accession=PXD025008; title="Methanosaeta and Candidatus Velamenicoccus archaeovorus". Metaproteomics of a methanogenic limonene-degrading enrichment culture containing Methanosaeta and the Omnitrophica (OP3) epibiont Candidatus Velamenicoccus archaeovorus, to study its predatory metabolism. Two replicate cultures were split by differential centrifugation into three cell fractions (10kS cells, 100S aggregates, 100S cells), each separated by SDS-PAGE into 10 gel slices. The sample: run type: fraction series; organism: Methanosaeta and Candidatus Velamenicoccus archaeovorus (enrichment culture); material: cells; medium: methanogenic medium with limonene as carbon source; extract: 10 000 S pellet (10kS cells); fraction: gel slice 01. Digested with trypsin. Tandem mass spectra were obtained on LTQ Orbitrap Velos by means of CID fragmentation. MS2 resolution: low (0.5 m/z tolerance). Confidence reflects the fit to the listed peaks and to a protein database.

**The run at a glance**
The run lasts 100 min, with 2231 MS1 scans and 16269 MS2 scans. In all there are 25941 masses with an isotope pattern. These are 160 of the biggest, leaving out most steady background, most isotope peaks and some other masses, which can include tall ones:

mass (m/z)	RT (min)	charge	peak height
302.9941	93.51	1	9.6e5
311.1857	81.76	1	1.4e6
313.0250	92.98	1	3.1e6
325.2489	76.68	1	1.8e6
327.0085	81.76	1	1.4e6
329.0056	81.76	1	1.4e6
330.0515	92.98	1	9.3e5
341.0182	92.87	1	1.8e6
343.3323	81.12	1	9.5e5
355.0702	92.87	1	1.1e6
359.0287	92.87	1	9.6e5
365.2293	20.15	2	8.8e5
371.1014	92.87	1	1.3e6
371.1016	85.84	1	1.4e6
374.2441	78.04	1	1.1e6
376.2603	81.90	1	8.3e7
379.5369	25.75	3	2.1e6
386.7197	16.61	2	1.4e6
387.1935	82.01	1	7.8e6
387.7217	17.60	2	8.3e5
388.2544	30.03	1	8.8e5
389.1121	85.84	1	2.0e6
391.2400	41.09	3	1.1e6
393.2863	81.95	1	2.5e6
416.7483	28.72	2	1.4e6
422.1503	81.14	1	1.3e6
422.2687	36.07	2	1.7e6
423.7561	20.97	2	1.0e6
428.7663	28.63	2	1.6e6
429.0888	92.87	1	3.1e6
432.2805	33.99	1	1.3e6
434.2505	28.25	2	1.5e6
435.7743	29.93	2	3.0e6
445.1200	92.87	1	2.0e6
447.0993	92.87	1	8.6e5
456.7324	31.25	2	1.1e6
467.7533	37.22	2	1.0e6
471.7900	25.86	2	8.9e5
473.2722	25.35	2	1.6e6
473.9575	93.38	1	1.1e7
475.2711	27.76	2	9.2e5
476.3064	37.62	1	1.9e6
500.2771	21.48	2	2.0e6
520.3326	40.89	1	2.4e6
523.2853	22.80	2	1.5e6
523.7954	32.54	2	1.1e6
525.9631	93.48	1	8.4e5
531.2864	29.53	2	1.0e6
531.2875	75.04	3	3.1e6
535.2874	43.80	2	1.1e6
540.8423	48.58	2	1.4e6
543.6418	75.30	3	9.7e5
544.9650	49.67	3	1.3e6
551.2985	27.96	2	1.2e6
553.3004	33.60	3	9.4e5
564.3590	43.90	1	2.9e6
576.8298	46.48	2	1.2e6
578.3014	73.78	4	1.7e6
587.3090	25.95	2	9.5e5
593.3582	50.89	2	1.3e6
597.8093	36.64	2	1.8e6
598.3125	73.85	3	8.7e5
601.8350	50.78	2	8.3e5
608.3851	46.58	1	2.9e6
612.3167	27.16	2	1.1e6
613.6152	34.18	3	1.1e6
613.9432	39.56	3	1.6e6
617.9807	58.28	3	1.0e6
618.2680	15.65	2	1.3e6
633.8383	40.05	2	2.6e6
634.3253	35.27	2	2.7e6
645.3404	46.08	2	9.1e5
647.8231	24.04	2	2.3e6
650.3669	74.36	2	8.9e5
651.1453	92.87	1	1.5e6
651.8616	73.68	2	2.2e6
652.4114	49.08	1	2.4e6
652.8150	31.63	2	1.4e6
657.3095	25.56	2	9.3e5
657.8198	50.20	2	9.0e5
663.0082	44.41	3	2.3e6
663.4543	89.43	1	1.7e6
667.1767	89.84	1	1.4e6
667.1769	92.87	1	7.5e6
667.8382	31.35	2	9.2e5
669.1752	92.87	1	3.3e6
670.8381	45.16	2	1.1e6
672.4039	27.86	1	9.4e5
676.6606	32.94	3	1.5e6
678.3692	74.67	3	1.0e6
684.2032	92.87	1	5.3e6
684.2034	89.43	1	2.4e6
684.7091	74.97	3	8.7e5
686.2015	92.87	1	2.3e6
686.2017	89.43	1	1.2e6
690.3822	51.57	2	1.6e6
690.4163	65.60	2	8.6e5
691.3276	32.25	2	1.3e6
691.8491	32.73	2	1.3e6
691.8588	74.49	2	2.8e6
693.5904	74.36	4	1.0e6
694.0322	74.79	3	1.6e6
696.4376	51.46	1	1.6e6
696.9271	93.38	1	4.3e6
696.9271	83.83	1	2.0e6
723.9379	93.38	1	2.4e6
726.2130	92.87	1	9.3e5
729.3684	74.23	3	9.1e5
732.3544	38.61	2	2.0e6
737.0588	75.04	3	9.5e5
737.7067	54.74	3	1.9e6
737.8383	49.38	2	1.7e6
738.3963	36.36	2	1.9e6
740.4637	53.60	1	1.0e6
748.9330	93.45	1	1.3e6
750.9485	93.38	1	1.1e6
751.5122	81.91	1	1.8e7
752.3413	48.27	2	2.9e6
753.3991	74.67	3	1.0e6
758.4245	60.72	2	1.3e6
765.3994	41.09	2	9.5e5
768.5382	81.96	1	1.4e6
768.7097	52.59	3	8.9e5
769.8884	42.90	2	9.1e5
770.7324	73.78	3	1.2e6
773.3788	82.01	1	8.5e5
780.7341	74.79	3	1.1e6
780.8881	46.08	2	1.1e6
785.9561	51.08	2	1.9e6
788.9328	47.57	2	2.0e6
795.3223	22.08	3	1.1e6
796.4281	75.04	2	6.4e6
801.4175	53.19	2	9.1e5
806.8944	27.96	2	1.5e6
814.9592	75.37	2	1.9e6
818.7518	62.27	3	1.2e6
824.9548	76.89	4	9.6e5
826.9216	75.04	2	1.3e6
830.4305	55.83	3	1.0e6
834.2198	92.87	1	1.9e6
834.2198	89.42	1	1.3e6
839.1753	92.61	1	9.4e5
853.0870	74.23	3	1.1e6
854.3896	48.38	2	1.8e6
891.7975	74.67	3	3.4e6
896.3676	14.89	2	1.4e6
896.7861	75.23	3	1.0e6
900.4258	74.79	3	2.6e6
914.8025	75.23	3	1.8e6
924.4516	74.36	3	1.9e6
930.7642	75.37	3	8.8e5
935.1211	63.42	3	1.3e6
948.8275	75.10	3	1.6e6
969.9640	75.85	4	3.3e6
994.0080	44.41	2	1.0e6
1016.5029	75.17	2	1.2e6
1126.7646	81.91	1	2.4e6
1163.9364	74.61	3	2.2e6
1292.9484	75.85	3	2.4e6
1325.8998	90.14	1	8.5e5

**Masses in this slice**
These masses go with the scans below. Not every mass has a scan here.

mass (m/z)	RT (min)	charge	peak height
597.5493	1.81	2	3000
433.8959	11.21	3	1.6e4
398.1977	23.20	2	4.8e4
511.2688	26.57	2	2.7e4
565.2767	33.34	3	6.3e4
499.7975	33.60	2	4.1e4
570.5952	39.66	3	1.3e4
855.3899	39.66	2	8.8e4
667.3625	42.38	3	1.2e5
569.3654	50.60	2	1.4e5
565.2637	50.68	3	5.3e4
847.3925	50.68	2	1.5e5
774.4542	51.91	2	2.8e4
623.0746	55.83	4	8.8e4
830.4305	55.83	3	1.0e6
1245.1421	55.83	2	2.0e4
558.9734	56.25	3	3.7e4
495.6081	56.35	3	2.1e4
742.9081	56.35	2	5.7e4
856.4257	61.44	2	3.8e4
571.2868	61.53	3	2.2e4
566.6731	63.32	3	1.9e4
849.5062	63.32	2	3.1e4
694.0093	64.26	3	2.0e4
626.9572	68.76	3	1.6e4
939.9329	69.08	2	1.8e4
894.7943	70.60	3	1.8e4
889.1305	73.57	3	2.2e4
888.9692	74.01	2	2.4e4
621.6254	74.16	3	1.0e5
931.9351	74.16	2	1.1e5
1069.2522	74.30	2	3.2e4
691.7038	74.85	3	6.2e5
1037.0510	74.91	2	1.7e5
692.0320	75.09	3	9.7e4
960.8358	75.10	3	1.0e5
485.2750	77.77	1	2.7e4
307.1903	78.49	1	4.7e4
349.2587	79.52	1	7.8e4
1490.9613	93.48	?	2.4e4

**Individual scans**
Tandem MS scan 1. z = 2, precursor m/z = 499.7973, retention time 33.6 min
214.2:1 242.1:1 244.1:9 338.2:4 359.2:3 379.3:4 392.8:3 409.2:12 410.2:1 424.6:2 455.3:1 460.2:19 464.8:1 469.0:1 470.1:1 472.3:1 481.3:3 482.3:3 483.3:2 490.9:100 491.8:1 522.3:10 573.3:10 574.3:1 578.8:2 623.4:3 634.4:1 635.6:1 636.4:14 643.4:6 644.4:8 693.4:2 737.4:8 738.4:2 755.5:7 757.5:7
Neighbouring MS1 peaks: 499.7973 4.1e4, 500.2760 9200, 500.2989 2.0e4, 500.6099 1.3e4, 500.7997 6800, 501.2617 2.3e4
Possible sequences:
1. QIIAITDPK	99%
Explained peaks: 244.1 y2 +PK, 359.2 y3 +D, 460.2 y4 +T, 573.3 y5 +I, 644.4 y6 +A, 757.5 y7 +I, 379.3 y7²⁺, 755.5 b7, 338.2 b3-NH3, 409.2 b4-NH3, 522.3 b5-NH3, 623.4 b6-NH3, 737.4 b7-H2O, 490.9 p-H2O²⁺, 410.2 b4-NH3 13C, 574.3 y5 13C

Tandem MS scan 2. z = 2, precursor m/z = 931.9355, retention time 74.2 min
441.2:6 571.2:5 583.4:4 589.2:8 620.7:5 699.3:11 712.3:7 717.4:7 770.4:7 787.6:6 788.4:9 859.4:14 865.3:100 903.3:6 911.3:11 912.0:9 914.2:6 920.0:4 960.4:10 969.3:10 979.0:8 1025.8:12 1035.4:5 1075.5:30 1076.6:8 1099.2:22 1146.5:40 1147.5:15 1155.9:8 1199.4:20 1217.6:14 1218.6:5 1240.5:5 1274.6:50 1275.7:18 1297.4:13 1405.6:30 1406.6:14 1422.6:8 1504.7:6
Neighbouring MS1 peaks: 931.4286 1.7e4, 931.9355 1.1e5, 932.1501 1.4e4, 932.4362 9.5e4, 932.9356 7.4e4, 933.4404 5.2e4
Possible sequences:
1. ATGEVMGAADTFEAAFFK	99%
Explained peaks: 441.2 y3 +FFK, 583.4 y5 +AA, 712.3 y6 +E, 859.4 y7 +F, 960.4 y8 +T, 1075.5 y9 +D, 1146.5 y10 +A, 1217.6 y11 +A, 1274.6 y12 +G, 1405.6 y13 +M, 1504.7 y14 +V, 589.2 b6, 717.4 b8 +GA, 788.4 b9 +A, 903.3 b10 +D, 1422.6 b15, 571.2 b6-H2O, 699.3 b8-H2O, 770.4 b9-H2O, 1076.6 y9 13C, 1147.5 y10 13C, 1218.6 y11 13C, 1275.7 y12 13C, 1406.6 y13 13C

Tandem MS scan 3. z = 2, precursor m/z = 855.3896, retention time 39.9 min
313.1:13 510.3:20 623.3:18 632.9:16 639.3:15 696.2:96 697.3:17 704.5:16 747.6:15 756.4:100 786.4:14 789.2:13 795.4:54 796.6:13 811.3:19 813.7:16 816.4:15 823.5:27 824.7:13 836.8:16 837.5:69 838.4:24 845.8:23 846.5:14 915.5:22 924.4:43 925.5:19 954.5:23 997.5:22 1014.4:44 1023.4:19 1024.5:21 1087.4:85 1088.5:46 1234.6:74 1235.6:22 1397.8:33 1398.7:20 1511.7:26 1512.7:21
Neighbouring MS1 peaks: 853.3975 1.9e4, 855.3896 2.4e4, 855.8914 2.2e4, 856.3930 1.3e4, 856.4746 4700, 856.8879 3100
Possible sequences:
1. VVNYM[Oxidation]YEVGEEAYK	99%
Explained peaks: 510.3 y4, 639.3 y5 +E, 696.2 y6 +G, 795.4 y7 +V, 924.4 y8 +E, 1087.4 y9 +Y, 1234.6 y10 +M[Oxidation], 1397.8 y11 +Y, 1511.7 y12 +N, 756.4 y12²⁺, 313.1 b3 +VVN, 623.3 b5 +YM[Oxidation], 786.4 b6 +Y, 915.5 b7 +E, 1014.4 b8 +V, 997.5 b8-NH3, 846.5 p-H2O²⁺, 697.3 y6 13C, 796.6 y7 13C, 925.5 y8 13C, 1088.5 y9 13C, 1235.6 y10 13C, 1398.7 y11 13C, 1512.7 y12 13C

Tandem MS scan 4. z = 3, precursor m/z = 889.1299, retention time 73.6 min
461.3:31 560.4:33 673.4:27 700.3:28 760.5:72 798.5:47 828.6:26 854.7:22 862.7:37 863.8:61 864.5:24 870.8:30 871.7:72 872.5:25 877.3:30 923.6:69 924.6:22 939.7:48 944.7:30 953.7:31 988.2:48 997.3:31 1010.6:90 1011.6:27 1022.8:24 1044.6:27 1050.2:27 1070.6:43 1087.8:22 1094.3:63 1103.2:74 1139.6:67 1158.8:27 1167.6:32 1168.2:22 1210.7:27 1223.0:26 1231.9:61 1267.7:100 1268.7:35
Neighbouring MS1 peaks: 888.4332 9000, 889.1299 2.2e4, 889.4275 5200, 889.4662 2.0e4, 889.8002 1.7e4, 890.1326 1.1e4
Possible sequences:
1. LKDINELLMGTGIGAESYSLVEQGK	99%
Explained peaks: 461.3 y4, 560.4 y5 +V, 673.4 y6 +L, 760.5 y7 +S, 923.6 y8 +Y, 1010.6 y9 +S, 1139.6 y10 +E, 1210.7 y11 +A, 1267.7 y12 +G, 798.5 y16²⁺, 863.8 y17²⁺ +M, 939.7 b8, 1070.6 b9 +M, 700.3 b13²⁺, 828.6 b16²⁺ +GAE, 953.7 b18²⁺ +SY, 997.3 b19²⁺ +S, 1103.2 b21²⁺ +LV, 1167.6 b22²⁺ +E, 1231.9 b23²⁺ +Q, 944.7 b18-H2O²⁺, 988.2 b19-H2O²⁺, 1044.6 b20-H2O²⁺, 1094.3 b21-H2O²⁺, 1158.8 b22-H2O²⁺, 1223.0 b23-H2O²⁺, 924.6 y8 13C, 1011.6 y9 13C, 1268.7 y12 13C

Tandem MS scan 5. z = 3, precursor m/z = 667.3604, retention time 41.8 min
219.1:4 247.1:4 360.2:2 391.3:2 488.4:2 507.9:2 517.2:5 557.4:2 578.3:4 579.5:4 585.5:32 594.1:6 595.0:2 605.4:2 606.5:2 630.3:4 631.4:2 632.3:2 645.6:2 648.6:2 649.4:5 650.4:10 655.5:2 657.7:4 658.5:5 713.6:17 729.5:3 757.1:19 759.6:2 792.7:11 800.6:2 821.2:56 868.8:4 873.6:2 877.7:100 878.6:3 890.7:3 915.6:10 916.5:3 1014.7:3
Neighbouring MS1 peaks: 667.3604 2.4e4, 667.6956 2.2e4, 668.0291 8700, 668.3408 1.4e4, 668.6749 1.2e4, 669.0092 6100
Possible sequences:
1. FVIGASPASDTEKITAPAPK	90%
Explained peaks: 713.6 y14²⁺, 757.1 y15²⁺ +S, 792.7 y16²⁺ +A, 821.2 y17²⁺ +G, 877.7 y18²⁺ +I, 247.1 b2 +FV, 219.1 a2, 585.5 y18³⁺ or y11²⁺

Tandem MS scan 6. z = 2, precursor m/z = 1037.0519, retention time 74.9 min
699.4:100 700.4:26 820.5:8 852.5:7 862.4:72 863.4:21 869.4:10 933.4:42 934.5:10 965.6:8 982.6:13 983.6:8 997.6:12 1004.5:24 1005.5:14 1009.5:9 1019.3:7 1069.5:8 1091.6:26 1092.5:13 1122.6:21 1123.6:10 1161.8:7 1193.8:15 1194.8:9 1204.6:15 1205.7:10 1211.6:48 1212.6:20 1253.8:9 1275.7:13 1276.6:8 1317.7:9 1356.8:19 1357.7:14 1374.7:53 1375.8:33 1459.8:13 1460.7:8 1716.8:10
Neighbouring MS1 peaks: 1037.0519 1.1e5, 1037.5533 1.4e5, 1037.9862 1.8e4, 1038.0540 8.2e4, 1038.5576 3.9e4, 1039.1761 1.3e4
Possible sequences:
1. TNNVVEVILSAAYPNNNLK	90%
Explained peaks: 699.4 y6, 862.4 y7 +Y, 933.4 y8 +A, 1004.5 y9 +A, 1091.6 y10 +S, 1204.6 y11 +L, 1317.7 y12 +I, 869.4 b8, 982.6 b9 +L, 1069.5 b10 +S, 1211.6 b12 +AA, 1374.7 b13 +Y, 852.5 b8-NH3, 965.6 b9-NH3, 1122.6 b11-H2O, 1356.8 b13-H2O, 700.4 y6 13C, 863.4 y7 13C, 934.5 y8 13C, 983.6 b9 13C, 1005.5 y9 13C, 1092.5 y10 13C, 1205.7 y11 13C, 1212.6 b12 13C, 1375.8 b13 13C

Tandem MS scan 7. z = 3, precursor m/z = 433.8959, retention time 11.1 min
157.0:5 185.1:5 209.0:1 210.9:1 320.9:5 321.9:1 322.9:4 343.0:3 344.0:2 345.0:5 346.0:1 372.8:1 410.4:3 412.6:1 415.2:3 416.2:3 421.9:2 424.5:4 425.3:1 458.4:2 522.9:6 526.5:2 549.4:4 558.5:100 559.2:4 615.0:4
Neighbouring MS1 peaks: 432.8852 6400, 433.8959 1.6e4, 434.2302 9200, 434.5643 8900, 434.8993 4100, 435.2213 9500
Possible sequences:
1. ALAEEM[Oxidation]HLNKK	75%
Explained peaks: 522.9 y8²⁺, 558.5 y9²⁺ +A, 615.0 y10²⁺ +L, 410.4 y10³⁺, 185.1 b2 +AL, 157.0 a2

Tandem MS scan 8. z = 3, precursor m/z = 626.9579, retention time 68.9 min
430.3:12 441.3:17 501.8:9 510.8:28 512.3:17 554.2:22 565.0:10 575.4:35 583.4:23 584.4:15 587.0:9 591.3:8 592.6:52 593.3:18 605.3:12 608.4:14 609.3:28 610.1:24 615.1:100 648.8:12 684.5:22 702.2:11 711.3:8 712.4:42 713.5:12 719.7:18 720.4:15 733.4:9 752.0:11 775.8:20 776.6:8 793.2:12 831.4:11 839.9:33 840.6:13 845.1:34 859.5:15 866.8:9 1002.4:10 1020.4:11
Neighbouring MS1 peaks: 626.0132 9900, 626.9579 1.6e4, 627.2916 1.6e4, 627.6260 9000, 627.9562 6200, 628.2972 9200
Relative to scan 2, this peptide measures about 16.00 Da heavier. The peaks in common include scan 2's y3, y5, y6 and y7. Moved by the same mass: that scan's b6 to 605.3, b8 to 733.4.
Possible sequences:
1. ATGEVM[Oxidation]GAADTFEAAFFK	99%
Explained peaks: 441.3 y3 +FFK, 512.3 y4 +A, 583.4 y5 +A, 712.4 y6 +E, 859.5 y7 +F, 609.3 y11²⁺, 605.3 b6, 733.4 b8 +GA, 1020.4 b11 +ADT, 510.8 b11²⁺, 648.8 b13²⁺ +FE, 684.5 b14²⁺ +A, 845.1 y16-H2O²⁺, 1002.4 b11-H2O, 501.8 b11-H2O²⁺, 575.4 b12-H2O²⁺, 430.3 y7²⁺ or a5, 713.5 y6 13C

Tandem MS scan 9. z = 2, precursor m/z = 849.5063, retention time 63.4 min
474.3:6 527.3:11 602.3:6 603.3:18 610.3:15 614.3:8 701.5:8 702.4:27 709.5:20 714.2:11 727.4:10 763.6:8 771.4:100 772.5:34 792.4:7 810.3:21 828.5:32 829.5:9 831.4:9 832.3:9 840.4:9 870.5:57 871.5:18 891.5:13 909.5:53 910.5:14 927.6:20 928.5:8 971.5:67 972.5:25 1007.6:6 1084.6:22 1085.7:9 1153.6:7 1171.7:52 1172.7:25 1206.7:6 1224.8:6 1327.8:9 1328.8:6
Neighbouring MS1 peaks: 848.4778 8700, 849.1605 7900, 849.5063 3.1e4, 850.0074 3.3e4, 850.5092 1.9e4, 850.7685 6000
Possible sequences:
1. TAVVGVSLTVPTVDVIK	99%
Explained peaks: 474.3 y4, 771.4 y7 +PTV, 870.5 y8 +V, 971.5 y9 +T, 1084.6 y10 +L, 1171.7 y11 +S, 1327.8 y13 +GV, 714.2 y14²⁺ +V, 763.6 y15²⁺ +V, 527.3 b6, 614.3 b7 +S, 727.4 b8 +L, 828.5 b9 +T, 927.6 b10 +V, 1224.8 b13 +PTV, 1153.6 y11-H2O, 709.5 b8-H2O, 909.5 b10-H2O, 1007.6 b11-NH3, 1206.7 b13-H2O, 840.4 p-H2O²⁺, 772.5 y7 13C, 829.5 b9 13C, 871.5 y8 13C, 910.5 b10-H2O 13C, 928.5 b10 13C, 972.5 y9 13C, 1085.7 y10 13C, 1172.7 y11 13C, 1328.8 y13 13C

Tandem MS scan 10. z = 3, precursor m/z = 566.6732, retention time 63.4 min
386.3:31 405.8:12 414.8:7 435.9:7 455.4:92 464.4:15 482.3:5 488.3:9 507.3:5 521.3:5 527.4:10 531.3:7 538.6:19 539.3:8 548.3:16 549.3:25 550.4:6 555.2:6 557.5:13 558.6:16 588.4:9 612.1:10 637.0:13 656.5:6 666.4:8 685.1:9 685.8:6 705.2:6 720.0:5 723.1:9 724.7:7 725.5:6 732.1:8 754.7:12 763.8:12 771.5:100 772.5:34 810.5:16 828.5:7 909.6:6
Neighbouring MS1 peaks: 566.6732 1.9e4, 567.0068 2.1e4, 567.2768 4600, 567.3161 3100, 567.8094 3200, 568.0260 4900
The same neutral mass as scan 9, in a different charge state and at about the same time. The peaks in common include that scan's b6, b9, y7 and y15²⁺.
Possible sequences:
1. TAVVGVSLTVPTVDVIK	90%
Explained peaks: 771.5 y7, 386.3 y7²⁺, 435.9 y8²⁺ +V, 763.8 y15²⁺, 527.4 b6, 828.5 b9 +SLT, 414.8 b9²⁺, 464.4 b10²⁺ +V, 720.0 b15²⁺, 810.5 b9-H2O, 405.8 b9-H2O²⁺, 909.6 b10-H2O, 455.4 b10-H2O²⁺, 772.5 y7 13C

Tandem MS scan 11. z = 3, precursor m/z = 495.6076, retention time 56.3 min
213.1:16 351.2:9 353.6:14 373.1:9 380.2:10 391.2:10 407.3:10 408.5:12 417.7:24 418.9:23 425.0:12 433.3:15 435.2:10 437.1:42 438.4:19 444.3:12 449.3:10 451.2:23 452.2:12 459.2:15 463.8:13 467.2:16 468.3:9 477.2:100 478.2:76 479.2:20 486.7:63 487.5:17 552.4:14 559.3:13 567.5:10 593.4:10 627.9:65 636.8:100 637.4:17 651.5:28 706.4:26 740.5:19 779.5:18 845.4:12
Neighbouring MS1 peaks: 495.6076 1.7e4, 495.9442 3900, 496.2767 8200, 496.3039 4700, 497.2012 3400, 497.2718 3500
Possible sequences:
1. IVPELVQFDATPR	99%
Explained peaks: 373.1 y3 +TPR, 444.3 y4 +A, 559.3 y5 +D, 706.4 y6 +F, 353.6 y6²⁺, 417.7 y7²⁺ +Q, 467.2 y8²⁺ +V, 636.8 y11²⁺ +PEL, 213.1 b2 +IV, 552.4 b5 +PEL, 651.5 b6 +V, 779.5 b7 +Q, 463.8 b8²⁺ +F, 627.9 y11-H2O²⁺

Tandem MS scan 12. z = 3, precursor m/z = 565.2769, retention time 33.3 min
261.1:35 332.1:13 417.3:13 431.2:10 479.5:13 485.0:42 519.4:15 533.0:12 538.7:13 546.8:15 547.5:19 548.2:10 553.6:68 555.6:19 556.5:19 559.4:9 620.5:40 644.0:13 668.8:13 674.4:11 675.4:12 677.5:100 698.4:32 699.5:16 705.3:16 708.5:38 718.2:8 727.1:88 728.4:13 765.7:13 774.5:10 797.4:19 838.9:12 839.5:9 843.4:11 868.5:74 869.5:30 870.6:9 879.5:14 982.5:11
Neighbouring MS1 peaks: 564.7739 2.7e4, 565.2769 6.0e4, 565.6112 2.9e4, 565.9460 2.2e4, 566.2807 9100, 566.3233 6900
Possible sequences:
1. QIVNYQDKWEENK	99%
Explained peaks: 261.1 y2 +NK, 519.4 y4 +EE, 705.3 y5 +W, 417.3 y6²⁺ +K, 538.7 y8²⁺ +QD, 620.5 y9²⁺ +Y, 677.5 y10²⁺ +N, 727.1 y11²⁺ +V, 485.0 y11³⁺, 431.2 b7²⁺, 728.4 b6-H2O, 644.0 b10-H2O²⁺, 708.5 b11-H2O²⁺, 774.5 b12²⁺ or y12-H2O²⁺, 559.4 p-H2O³⁺

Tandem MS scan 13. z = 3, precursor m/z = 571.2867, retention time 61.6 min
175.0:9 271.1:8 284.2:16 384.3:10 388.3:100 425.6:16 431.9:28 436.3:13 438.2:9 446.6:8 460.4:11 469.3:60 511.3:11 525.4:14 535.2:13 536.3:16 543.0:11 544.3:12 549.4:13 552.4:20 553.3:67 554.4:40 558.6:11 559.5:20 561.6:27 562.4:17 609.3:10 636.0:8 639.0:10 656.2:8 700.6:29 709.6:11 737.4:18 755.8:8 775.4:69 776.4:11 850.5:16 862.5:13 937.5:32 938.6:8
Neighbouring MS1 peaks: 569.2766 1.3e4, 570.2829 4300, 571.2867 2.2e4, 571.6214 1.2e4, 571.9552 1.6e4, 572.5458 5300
Possible sequences:
1. FFEGQQLSPEIFNR	99%
Explained peaks: 175.0 y1 +R, 436.3 y3 +FN, 549.4 y4 +I, 775.4 y6 +PE, 388.3 y6²⁺, 862.5 y7 +S, 431.9 y7²⁺, 552.4 y9²⁺ +QL, 709.6 y12²⁺ +EGQ, 609.3 b5, 737.4 b6 +Q, 850.5 b7 +L, 937.5 b8 +S, 469.3 b8²⁺, 639.0 b11²⁺ +PEI, 271.1 y2-H2O, 636.0 y11-H2O²⁺, 700.6 y12-H2O²⁺, 460.4 b8-H2O²⁺, 776.4 y6 13C, 938.6 b8 13C

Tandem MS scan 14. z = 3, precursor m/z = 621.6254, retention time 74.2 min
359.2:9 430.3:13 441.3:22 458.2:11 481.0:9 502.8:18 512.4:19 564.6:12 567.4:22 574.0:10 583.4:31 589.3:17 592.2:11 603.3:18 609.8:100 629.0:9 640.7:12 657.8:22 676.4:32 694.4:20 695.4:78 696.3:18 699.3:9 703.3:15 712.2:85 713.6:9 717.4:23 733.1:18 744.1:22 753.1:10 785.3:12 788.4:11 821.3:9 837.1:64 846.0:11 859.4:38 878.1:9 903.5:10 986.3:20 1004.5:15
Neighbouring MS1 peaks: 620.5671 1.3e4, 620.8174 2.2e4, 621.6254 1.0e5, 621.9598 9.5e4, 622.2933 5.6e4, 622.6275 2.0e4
Same neutral mass as scan 2, at another charge and at about the same time. Shared peaks include that scan's b6, b8, b9, b10, y3, y5 and y7.
Possible sequences:
1. ATGEVMGAADTFEAAFFK	99%
Explained peaks: 441.3 y3 +FFK, 512.4 y4 +A, 583.4 y5 +A, 859.4 y7 +FE, 481.0 y8²⁺ +T, 574.0 y10²⁺ +AD, 609.8 y11²⁺ +A, 753.1 y14²⁺ +VMG, 846.0 y16²⁺ +GE, 359.2 b4, 458.2 b5 +V, 589.3 b6 +M, 717.4 b8 +GA, 788.4 b9 +A, 903.5 b10 +D, 1004.5 b11 +T, 502.8 b11²⁺, 640.7 b13²⁺ +FE, 676.4 b14²⁺ +A, 629.0 y12-H2O²⁺, 744.1 y14-H2O²⁺, 837.1 y16-H2O²⁺, 699.3 b8-H2O, 567.4 b12-H2O²⁺, 430.3 y7²⁺ or a5, 694.4 y13-H2O²⁺ or y6-H2O, 712.2 b15²⁺ or y6

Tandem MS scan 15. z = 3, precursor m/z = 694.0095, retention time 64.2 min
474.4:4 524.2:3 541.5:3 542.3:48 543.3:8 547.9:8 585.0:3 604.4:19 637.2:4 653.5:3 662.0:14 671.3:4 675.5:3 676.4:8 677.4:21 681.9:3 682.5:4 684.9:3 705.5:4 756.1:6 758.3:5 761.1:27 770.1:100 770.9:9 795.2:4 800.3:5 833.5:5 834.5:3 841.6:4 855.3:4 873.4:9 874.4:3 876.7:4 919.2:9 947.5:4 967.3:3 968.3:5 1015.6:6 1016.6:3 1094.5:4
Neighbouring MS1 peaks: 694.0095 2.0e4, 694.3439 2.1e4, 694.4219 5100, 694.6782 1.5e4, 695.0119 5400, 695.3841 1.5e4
Possible sequences:
1. RPDGQVFFFLDSEPPNSK	99%
Explained peaks: 542.3 y5, 671.3 y6 +E, 758.3 y7 +S, 873.4 y8 +D, 800.3 b7, 947.5 b8 +F, 1094.5 b9 +F, 547.9 b9²⁺, 604.4 b10²⁺ +L, 662.0 b11²⁺ +D, 770.1 b13²⁺ +SE, 524.2 y5-H2O, 761.1 b13-H2O²⁺, 543.3 y5 13C, 874.4 y8 13C

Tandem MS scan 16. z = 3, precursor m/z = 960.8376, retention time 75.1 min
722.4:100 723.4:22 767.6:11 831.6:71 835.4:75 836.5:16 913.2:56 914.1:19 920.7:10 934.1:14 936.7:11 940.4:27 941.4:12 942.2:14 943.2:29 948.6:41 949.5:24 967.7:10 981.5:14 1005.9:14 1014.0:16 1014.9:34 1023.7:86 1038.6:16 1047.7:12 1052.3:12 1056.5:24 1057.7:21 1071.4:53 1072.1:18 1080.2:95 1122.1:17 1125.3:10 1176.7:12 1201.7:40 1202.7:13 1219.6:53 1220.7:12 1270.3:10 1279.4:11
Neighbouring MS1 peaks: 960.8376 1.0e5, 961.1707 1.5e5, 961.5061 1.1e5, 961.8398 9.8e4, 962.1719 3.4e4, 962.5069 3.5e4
Possible sequences:
1. GQLIILESTTYPGTTEEVLLPMFEAK	90%
Explained peaks: 722.4 y6, 835.4 y7 +L, 948.6 y8 +L, 1047.7 y9 +V, 1176.7 y10 +E, 831.6 y15²⁺, 913.2 y16²⁺ +Y, 1014.0 y18²⁺ +TT, 1122.1 y20²⁺ +ES, 767.6 b7, 1056.5 b10 +STT, 1219.6 b11 +Y, 1023.7 b19²⁺, 1080.2 b20²⁺ +L, 1038.6 b10-H2O, 723.4 y6 13C, 949.5 y8 13C, 1220.7 b11 13C

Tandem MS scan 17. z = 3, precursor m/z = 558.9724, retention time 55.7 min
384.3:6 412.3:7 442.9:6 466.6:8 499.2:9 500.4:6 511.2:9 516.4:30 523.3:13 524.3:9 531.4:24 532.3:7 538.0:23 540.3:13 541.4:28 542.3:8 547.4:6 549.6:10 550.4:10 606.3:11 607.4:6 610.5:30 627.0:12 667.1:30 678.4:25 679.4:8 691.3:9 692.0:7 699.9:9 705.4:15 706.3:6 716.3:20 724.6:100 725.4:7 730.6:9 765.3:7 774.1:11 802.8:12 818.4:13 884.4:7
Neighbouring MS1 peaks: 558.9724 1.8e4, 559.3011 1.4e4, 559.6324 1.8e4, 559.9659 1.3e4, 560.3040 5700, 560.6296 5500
Possible sequences:
1. AGVDIDKANLFVDGIK	99%
Explained peaks: 531.4 y5, 678.4 y6 +F, 610.5 y11²⁺, 667.1 y12²⁺ +I, 724.6 y13²⁺ +D, 774.1 y14²⁺ +V, 516.4 y14³⁺, 802.8 y15²⁺ +G, 884.4 b9, 442.9 b9²⁺, 499.2 b10²⁺ +L, 532.3 y5 13C, 679.4 y6 13C

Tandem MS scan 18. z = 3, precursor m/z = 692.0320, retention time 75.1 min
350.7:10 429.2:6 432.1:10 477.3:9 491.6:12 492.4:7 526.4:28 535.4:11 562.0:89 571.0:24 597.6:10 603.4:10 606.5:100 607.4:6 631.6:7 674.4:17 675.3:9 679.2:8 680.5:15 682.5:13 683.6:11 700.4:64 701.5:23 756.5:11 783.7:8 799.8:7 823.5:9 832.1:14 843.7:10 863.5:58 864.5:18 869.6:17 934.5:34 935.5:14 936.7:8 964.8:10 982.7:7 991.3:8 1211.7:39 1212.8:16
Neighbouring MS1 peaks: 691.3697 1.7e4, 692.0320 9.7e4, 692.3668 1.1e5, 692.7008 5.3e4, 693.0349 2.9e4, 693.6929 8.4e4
Possible sequences:
1. TNNVVEVILSAAYPNN[Deamidated]NLK	35%
2. TNNVVEVILSAAYPN[Deamidated]NNLK	25%
3. TNNVVEVILSAAYPNNN[Deamidated]LK	25%
Same sequence; the site is what is uncertain.
Explained peaks (top candidate): 603.4 y5, 700.4 y6 +P, 350.7 y6²⁺, 863.5 y7 +Y, 934.5 y8 +A, 823.5 y15²⁺, 429.2 b4, 756.5 b7 +VEV, 869.6 b8 +I, 982.7 b9 +L, 535.4 b10²⁺ +S, 571.0 b11²⁺ +A, 1211.7 b12 +A, 606.5 b12²⁺, 964.8 b18²⁺, 682.5 y6-H2O, 526.4 b10-H2O²⁺, 562.0 b11-H2O²⁺, 597.6 b12-H2O²⁺, 679.2 b13-H2O²⁺, 701.5 y6 13C, 864.5 y7 13C, 935.5 y8 13C, 1212.8 b12 13C

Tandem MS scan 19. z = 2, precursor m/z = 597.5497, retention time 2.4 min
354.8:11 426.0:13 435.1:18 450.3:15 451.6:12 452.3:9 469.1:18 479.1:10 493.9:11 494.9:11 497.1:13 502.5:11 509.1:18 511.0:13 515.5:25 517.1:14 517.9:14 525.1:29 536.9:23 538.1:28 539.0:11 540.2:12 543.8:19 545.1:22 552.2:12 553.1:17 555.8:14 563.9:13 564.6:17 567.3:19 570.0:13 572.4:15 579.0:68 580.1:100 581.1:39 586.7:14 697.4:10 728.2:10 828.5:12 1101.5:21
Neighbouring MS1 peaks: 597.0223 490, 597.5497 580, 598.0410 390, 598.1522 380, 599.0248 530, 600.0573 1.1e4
Possible sequences: none found

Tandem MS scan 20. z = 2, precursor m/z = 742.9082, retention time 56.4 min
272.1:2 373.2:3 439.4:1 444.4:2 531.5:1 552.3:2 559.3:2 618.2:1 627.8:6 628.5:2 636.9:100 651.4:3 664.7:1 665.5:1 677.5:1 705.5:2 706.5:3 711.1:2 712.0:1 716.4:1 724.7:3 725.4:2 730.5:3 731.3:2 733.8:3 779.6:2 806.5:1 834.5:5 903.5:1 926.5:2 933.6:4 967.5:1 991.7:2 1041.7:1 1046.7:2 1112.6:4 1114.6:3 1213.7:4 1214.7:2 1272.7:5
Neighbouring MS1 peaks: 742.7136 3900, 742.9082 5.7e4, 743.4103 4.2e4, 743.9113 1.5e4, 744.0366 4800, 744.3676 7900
The same neutral mass as scan 11, in a different charge state and at about the same time. Recurring here: scan 11's b6, b7, y3, y4, y5, y6 and y11²⁺.
Possible sequences:
1. IVPELVQFDATPR	99%
Explained peaks: 272.1 y2 +PR, 373.2 y3 +T, 444.4 y4 +A, 559.3 y5 +D, 706.5 y6 +F, 834.5 y7 +Q, 933.6 y8 +V, 1272.7 y11 +PEL, 636.9 y11²⁺, 651.4 b6, 779.6 b7 +Q, 926.5 b8 +F, 1112.6 b10 +DA, 1213.7 b11 +T, 627.8 y11-H2O²⁺, 1214.7 b11 13C

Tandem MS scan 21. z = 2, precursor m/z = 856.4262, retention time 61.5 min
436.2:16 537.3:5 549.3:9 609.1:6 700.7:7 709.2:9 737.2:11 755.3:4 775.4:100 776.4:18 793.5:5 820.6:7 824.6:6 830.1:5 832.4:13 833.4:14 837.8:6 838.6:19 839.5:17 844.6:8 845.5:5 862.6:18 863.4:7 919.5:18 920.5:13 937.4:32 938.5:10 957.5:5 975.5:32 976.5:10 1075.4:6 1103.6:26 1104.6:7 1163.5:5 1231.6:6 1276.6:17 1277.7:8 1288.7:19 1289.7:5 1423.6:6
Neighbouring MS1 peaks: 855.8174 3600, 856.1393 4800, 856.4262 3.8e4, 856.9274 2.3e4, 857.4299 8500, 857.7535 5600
The same neutral mass as scan 13, at another charge and at about the same time. The peaks in common include scan 13's b5, b6, b8, y3, y4, y6 and y7.
Possible sequences:
1. FFEGQQLSPEIFNR	99%
Explained peaks: 436.2 y3 +FNR, 549.3 y4 +I, 775.4 y6 +PE, 862.6 y7 +S, 975.5 y8 +L, 1103.6 y9 +Q, 1231.6 y10 +Q, 1288.7 y11 +G, 609.1 b5, 737.2 b6 +Q, 937.4 b8 +LS, 1163.5 b10 +PE, 1276.6 b11 +I, 1423.6 b12 +F, 957.5 y8-H2O, 832.4 b7-H2O, 833.4 b7-NH3, 919.5 b8-H2O, 709.2 y12²⁺ or a6, 776.4 y6 13C, 863.4 y7 13C, 920.5 b8-H2O 13C, 938.5 b8 13C, 976.5 y8 13C, 1104.6 y9 13C, 1277.7 b11 13C, 1289.7 y11 13C

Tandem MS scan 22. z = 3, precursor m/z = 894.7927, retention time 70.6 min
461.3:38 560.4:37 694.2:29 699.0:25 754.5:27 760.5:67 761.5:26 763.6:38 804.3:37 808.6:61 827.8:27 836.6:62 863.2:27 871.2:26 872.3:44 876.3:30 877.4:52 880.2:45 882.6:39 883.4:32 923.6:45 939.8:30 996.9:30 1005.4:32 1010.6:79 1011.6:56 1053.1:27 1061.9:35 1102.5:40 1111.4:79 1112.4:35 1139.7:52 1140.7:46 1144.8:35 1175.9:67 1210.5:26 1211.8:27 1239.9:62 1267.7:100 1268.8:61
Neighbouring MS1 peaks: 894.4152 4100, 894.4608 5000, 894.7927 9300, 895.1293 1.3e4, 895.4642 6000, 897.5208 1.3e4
Relative to scan 4, the neutral mass is about 16.99 Da heavier. The peaks in common include scan 4's y4, y5, y7, y8, y9, y10 and y12. Moved by the same mass, divided by the ion's charge: that scan's b19²⁺ to 1005.4, b21²⁺ to 1111.4, y17²⁺ to 872.3.
Possible sequences:
1. LKDIN[Deamidated]ELLM[Oxidation]GTGIGAESYSLVEQGK	50%
2. LKDINELLM[Oxidation]GTGIGAESYSLVEQGK isolated at M+1	25%
Either deamidation, or the instrument picked a heavier isotope.
Explained peaks (top candidate): 461.3 y4, 560.4 y5 +V, 760.5 y7 +SL, 923.6 y8 +Y, 1010.6 y9 +S, 1139.7 y10 +E, 1267.7 y12 +GA, 872.3 y17²⁺, 1144.8 b10, 1005.4 b19²⁺, 1111.4 b21²⁺ +LV, 863.2 y17-H2O²⁺, 1053.1 b20-H2O²⁺, 996.9 b19-H2O²⁺ or b19-NH3²⁺, 761.5 y7 13C, 1011.6 y9 13C, 1140.7 y10 13C

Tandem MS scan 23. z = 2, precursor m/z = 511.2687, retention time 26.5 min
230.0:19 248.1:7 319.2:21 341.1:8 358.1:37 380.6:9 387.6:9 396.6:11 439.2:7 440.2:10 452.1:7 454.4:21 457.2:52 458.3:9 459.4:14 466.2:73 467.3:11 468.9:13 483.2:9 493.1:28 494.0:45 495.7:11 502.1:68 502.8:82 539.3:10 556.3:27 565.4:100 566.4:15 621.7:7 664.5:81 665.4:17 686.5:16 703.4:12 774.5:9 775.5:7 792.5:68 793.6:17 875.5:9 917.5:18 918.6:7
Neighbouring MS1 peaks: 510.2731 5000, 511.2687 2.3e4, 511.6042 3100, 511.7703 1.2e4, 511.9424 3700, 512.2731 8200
Possible sequences:
1. NDQVVFATK	99%
Explained peaks: 248.1 y2 +TK, 319.2 y3 +A, 466.2 y4 +F, 565.4 y5 +V, 664.5 y6 +V, 792.5 y7 +Q, 454.4 y8²⁺ +D, 230.0 b2 +ND, 358.1 b3 +Q, 457.2 b4 +V, 556.3 b5 +V, 703.4 b6 +F, 875.5 b8 +AT, 341.1 b3-NH3, 439.2 b4-H2O, 440.2 b4-NH3, 539.3 b5-NH3, 774.5 y7-H2O or b7, 502.1 p-H2O²⁺, 458.3 b4 13C, 467.3 y4 13C, 566.4 y5 13C, 665.4 y6 13C, 793.6 y7 13C

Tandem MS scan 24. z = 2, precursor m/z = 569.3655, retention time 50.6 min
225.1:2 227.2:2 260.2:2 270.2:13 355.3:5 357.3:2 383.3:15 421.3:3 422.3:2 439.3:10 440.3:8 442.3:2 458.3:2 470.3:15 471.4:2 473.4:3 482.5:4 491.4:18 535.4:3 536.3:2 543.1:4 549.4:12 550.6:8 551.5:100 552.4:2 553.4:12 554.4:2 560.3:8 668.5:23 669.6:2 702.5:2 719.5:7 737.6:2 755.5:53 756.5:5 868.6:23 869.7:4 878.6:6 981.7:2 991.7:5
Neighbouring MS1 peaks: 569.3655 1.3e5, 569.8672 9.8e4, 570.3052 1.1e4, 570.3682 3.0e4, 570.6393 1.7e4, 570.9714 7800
Possible sequences:
1. GVIISTPPILK	99%
Explained peaks: 260.2 y2 +LK, 668.5 y6, 755.5 y7 +S, 868.6 y8 +I, 491.4 y9²⁺ +I, 270.2 b3 +GVI, 383.3 b4 +I, 878.6 b9, 991.7 b10 +L, 549.4 y5-H2O, 482.5 y9-H2O²⁺, 553.4 b6-H2O, 470.3 b5 or y4, 560.3 p-H2O²⁺, 669.6 y6 13C, 756.5 y7 13C, 869.7 y8 13C

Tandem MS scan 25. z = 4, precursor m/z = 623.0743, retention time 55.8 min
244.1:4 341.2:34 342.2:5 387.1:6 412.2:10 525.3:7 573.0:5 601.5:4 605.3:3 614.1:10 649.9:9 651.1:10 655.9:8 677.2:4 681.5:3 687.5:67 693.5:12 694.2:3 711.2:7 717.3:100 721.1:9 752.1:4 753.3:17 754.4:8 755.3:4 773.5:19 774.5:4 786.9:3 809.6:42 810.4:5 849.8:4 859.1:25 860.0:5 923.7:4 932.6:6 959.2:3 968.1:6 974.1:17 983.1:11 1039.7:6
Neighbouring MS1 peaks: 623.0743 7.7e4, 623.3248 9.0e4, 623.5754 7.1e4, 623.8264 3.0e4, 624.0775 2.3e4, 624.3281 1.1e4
Possible sequences:
1. ITDISRPTTTDVSDDVFTIAPPK	99%
Explained peaks: 244.1 y2 +PK, 341.2 y3 +P, 412.2 y4 +A, 525.3 y5 +I, 773.5 y7 +FT, 721.1 y20³⁺, 601.5 b11²⁺, 651.1 b12²⁺ +V, 752.1 b14²⁺ +SD, 809.6 b15²⁺ +D, 859.1 b16²⁺ +V, 932.6 b17²⁺ +F, 983.1 b18²⁺ +T, 1039.7 b19²⁺ +I, 693.5 y13-H2O²⁺, 974.1 b18-H2O²⁺, 753.3 y14²⁺ or y21-H2O³⁺, 774.5 y7 13C

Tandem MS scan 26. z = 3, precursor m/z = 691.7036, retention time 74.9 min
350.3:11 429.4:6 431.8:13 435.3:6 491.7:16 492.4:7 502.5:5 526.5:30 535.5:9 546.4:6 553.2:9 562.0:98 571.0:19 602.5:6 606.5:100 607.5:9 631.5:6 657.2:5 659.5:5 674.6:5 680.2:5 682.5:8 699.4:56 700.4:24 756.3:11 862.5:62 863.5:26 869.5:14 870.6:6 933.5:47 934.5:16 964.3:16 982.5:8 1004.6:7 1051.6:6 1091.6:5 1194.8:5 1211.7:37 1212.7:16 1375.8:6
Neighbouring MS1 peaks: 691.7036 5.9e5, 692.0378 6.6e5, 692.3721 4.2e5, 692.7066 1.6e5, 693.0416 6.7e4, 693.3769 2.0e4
The same neutral mass as scan 6, in a different charge state and at about the same time. The peaks in common include scan 6's b8, b9, b12, y6, y7, y8, y9 and y10.
Possible sequences:
1. TNNVVEVILSAAYPNNNLK	99%
Explained peaks: 699.4 y6, 350.3 y6²⁺, 862.5 y7 +Y, 431.8 y7²⁺, 933.5 y8 +A, 1004.6 y9 +A, 1091.6 y10 +S, 546.4 y10²⁺, 659.5 y12²⁺ +IL, 429.4 b4, 657.2 b6 +VE, 756.3 b7 +V, 869.5 b8 +I, 435.3 b8²⁺, 982.5 b9 +L, 491.7 b9²⁺, 535.5 b10²⁺ +S, 571.0 b11²⁺ +A, 1211.7 b12 +A, 606.5 b12²⁺, 964.3 b18²⁺, 682.5 y6-NH3, 1051.6 b10-H2O, 526.5 b10-H2O²⁺, 562.0 b11-H2O²⁺, 700.4 y6 13C, 863.5 y7 13C, 870.6 b8 13C, 934.5 y8 13C, 1212.7 b12 13C

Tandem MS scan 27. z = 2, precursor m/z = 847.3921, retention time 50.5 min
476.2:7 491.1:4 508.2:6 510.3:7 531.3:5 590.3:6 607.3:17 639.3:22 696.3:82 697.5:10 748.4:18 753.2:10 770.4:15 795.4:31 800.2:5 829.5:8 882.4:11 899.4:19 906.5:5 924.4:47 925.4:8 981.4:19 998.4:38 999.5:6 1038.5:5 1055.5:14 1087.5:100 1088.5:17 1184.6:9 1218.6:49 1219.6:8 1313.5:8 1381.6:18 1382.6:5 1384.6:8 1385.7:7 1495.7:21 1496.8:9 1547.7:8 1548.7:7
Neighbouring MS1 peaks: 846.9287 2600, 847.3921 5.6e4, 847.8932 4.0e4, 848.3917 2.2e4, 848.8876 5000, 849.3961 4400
Against scan 3, the neutral mass is about 15.99 Da lighter. Shared peaks include that scan's y4, y5, y6, y7, y8 and y9. Shifted by that mass: that scan's b5 to 607.3, b6 to 770.4, b7 to 899.4, b8 to 998.4, y10 to 1218.6.
Possible sequences:
1. VVNYMYEVGEEAYK	99%
Explained peaks: 510.3 y4, 639.3 y5 +E, 696.3 y6 +G, 795.4 y7 +V, 924.4 y8 +E, 1087.5 y9 +Y, 1218.6 y10 +M, 1381.6 y11 +Y, 1495.7 y12 +N, 748.4 y12²⁺, 476.2 b4, 607.3 b5 +M, 770.4 b6 +Y, 899.4 b7 +E, 998.4 b8 +V, 1055.5 b9 +G, 1184.6 b10 +E, 1313.5 b11 +E, 1384.6 b12 +A, 1547.7 b13 +Y, 906.5 y8-H2O, 590.3 b5-NH3, 753.2 b6-NH3, 882.4 b7-NH3, 981.4 b8-NH3, 1038.5 b9-NH3, 697.5 y6 13C, 925.4 y8 13C, 999.5 b8 13C, 1088.5 y9 13C, 1219.6 y10 13C, 1382.6 y11 13C, 1385.7 b12 13C, 1496.8 y12 13C, 1548.7 b13 13C

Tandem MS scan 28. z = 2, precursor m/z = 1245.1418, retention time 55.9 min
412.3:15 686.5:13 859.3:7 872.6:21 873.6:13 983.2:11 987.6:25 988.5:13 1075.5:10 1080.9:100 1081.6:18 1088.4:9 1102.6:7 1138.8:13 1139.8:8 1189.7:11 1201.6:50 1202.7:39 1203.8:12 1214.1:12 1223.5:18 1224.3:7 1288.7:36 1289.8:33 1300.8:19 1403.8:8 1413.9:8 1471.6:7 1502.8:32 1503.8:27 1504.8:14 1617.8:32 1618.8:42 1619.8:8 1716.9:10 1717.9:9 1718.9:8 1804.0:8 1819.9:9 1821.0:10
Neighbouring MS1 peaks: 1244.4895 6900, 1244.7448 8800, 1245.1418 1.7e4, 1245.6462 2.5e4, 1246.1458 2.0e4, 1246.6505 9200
Same neutral mass as scan 25, at another charge and at about the same time. Shared peaks include scan 25's b16²⁺, b18²⁺ and y4.
Possible sequences:
1. ITDISRPTTTDVSDDVFTIAPPK	99%
Explained peaks: 412.3 y4, 872.6 y8, 987.6 y9 +D, 1102.6 y10 +D, 1189.7 y11 +S, 1288.7 y12 +V, 1403.8 y13 +D, 1504.8 y14 +T, 1804.0 y17 +PTT, 1080.9 y20²⁺ +ISR, 686.5 b6, 1201.6 b11, 1300.8 b12 +V, 1502.8 b14 +SD, 1617.8 b15 +D, 1716.9 b16 +V, 859.3 b16²⁺, 983.2 b18²⁺ +FT, 873.6 y8 13C, 988.5 y9 13C, 1202.7 b11 13C, 1289.8 y12 13C, 1503.8 b14 13C, 1717.9 b16 13C

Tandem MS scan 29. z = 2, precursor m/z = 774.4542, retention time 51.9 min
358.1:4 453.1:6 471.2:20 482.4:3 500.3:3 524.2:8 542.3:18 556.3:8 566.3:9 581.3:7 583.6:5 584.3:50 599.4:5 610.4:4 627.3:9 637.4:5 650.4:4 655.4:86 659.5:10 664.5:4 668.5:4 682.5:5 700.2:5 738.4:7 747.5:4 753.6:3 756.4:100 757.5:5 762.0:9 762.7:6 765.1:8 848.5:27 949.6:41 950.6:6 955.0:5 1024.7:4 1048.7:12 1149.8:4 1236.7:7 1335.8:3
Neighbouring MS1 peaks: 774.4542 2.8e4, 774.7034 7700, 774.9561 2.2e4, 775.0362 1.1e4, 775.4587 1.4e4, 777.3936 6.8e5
Possible sequences:
1. IVVSTVTPTGYGILK	99%
Explained peaks: 650.4 y6, 848.5 y8 +PT, 949.6 y9 +T, 1048.7 y10 +V, 1149.8 y11 +T, 1236.7 y12 +S, 1335.8 y13 +V, 668.5 y13²⁺, 500.3 b5, 599.4 b6 +V, 566.3 y11-H2O²⁺, 659.5 y13-H2O²⁺, 482.4 b5-H2O, 581.3 b6-H2O, 682.5 b7-H2O, 950.6 y9 13C

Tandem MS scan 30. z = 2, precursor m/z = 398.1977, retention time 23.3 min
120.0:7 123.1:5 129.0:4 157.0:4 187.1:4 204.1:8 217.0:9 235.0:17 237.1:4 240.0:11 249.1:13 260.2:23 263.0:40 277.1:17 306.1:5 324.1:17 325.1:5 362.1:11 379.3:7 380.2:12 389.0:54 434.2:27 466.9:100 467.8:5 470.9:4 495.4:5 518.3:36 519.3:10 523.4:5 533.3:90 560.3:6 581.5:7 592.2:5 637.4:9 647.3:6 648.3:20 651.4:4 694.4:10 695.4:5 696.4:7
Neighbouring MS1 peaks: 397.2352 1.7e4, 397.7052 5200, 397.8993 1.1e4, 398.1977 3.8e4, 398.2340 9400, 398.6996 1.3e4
Possible sequences:
1. FDVTEGK	95%
Explained peaks: 204.1 y2 +GK, 434.2 y4 +TE, 533.3 y5 +V, 648.3 y6 +D, 263.0 b2 +FD, 362.1 b3 +V, 592.2 b5 +TE, 129.0 y1-H2O, 187.1 y2-NH3, 235.0 a2, 389.0 p-H2O²⁺

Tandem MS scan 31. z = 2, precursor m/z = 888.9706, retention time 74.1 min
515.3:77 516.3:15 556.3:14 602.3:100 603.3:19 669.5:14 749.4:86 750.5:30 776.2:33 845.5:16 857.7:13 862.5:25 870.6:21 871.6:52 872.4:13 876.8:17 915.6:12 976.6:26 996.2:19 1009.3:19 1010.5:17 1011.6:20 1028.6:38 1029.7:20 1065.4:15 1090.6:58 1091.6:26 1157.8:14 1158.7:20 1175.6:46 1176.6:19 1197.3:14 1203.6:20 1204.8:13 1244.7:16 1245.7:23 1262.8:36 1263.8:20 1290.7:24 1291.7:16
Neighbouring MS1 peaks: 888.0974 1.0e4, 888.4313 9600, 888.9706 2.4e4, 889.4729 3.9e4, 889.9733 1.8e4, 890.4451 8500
Possible sequences: no reliable match

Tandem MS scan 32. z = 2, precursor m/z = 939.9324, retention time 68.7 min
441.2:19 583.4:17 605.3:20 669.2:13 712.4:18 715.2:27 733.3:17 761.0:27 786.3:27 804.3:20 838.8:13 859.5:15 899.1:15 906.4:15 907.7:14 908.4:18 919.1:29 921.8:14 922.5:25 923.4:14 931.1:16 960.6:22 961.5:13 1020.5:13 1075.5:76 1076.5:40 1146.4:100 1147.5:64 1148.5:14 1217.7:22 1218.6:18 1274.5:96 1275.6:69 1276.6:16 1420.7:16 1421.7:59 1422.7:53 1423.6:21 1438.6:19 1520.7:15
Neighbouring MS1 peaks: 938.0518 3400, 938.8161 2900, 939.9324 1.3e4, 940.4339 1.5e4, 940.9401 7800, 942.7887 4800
The same neutral mass as scan 8, at another charge and at about the same time. Recurring here: that scan's b6, b8, b11, y3, y5, y6 and y7.
Possible sequences:
1. ATGEVM[Oxidation]GAADTFEAAFFK	99%
Explained peaks: 441.2 y3 +FFK, 583.4 y5 +AA, 712.4 y6 +E, 859.5 y7 +F, 960.6 y8 +T, 1075.5 y9 +D, 1146.4 y10 +A, 1217.7 y11 +A, 1274.5 y12 +G, 1421.7 y13 +M[Oxidation], 1520.7 y14 +V, 761.0 y14²⁺, 605.3 b6, 733.3 b8 +GA, 804.3 b9 +A, 1020.5 b11 +DT, 1438.6 b15, 715.2 b8-H2O, 786.3 b9-H2O, 1420.7 b15-H2O, 931.1 p-H2O²⁺, 961.5 y8 13C, 1076.5 y9 13C, 1147.5 y10 13C, 1218.6 y11 13C, 1275.6 y12 13C, 1422.7 y13 13C

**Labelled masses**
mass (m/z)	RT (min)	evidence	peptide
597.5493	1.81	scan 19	unknown
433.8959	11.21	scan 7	ALAEEM[Oxidation]HLNKK (uncertain)
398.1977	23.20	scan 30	FDVTEGK
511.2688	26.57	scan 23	NDQVVFATK
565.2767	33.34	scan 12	QIVNYQDKWEENK
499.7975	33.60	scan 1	QIIAITDPK
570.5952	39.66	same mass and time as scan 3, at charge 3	VVNYM[Oxidation]YEVGEEAYK
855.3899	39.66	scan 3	VVNYM[Oxidation]YEVGEEAYK
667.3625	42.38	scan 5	FVIGASPASDTEKITAPAPK
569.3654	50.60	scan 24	GVIISTPPILK
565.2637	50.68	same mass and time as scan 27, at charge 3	VVNYMYEVGEEAYK
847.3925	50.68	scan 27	VVNYMYEVGEEAYK
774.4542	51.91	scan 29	IVVSTVTPTGYGILK
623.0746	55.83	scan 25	ITDISRPTTTDVSDDVFTIAPPK
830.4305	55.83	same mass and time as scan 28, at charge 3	ITDISRPTTTDVSDDVFTIAPPK
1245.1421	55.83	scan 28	ITDISRPTTTDVSDDVFTIAPPK
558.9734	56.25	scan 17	AGVDIDKANLFVDGIK
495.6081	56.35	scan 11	IVPELVQFDATPR
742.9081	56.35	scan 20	IVPELVQFDATPR
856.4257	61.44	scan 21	FFEGQQLSPEIFNR
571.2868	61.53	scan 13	FFEGQQLSPEIFNR
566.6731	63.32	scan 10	TAVVGVSLTVPTVDVIK
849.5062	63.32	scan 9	TAVVGVSLTVPTVDVIK
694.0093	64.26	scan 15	RPDGQVFFFLDSEPPNSK
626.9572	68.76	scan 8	ATGEVM[Oxidation]GAADTFEAAFFK
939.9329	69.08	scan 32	ATGEVM[Oxidation]GAADTFEAAFFK
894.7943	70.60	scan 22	LKDIN[Deamidated]ELLM[Oxidation]GTGIGAESYSLVEQGK (uncertain)
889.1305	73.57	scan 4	LKDINELLMGTGIGAESYSLVEQGK
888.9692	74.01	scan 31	unknown
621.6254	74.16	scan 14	ATGEVMGAADTFEAAFFK
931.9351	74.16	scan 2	ATGEVMGAADTFEAAFFK
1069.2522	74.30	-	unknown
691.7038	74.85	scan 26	TNNVVEVILSAAYPNNNLK
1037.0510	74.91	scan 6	TNNVVEVILSAAYPNNNLK
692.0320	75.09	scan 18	TNNVVEVILSAAYPNN[Deamidated]NLK (site uncertain)
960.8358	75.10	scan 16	GQLIILESTTYPGTTEEVLLPMFEAK
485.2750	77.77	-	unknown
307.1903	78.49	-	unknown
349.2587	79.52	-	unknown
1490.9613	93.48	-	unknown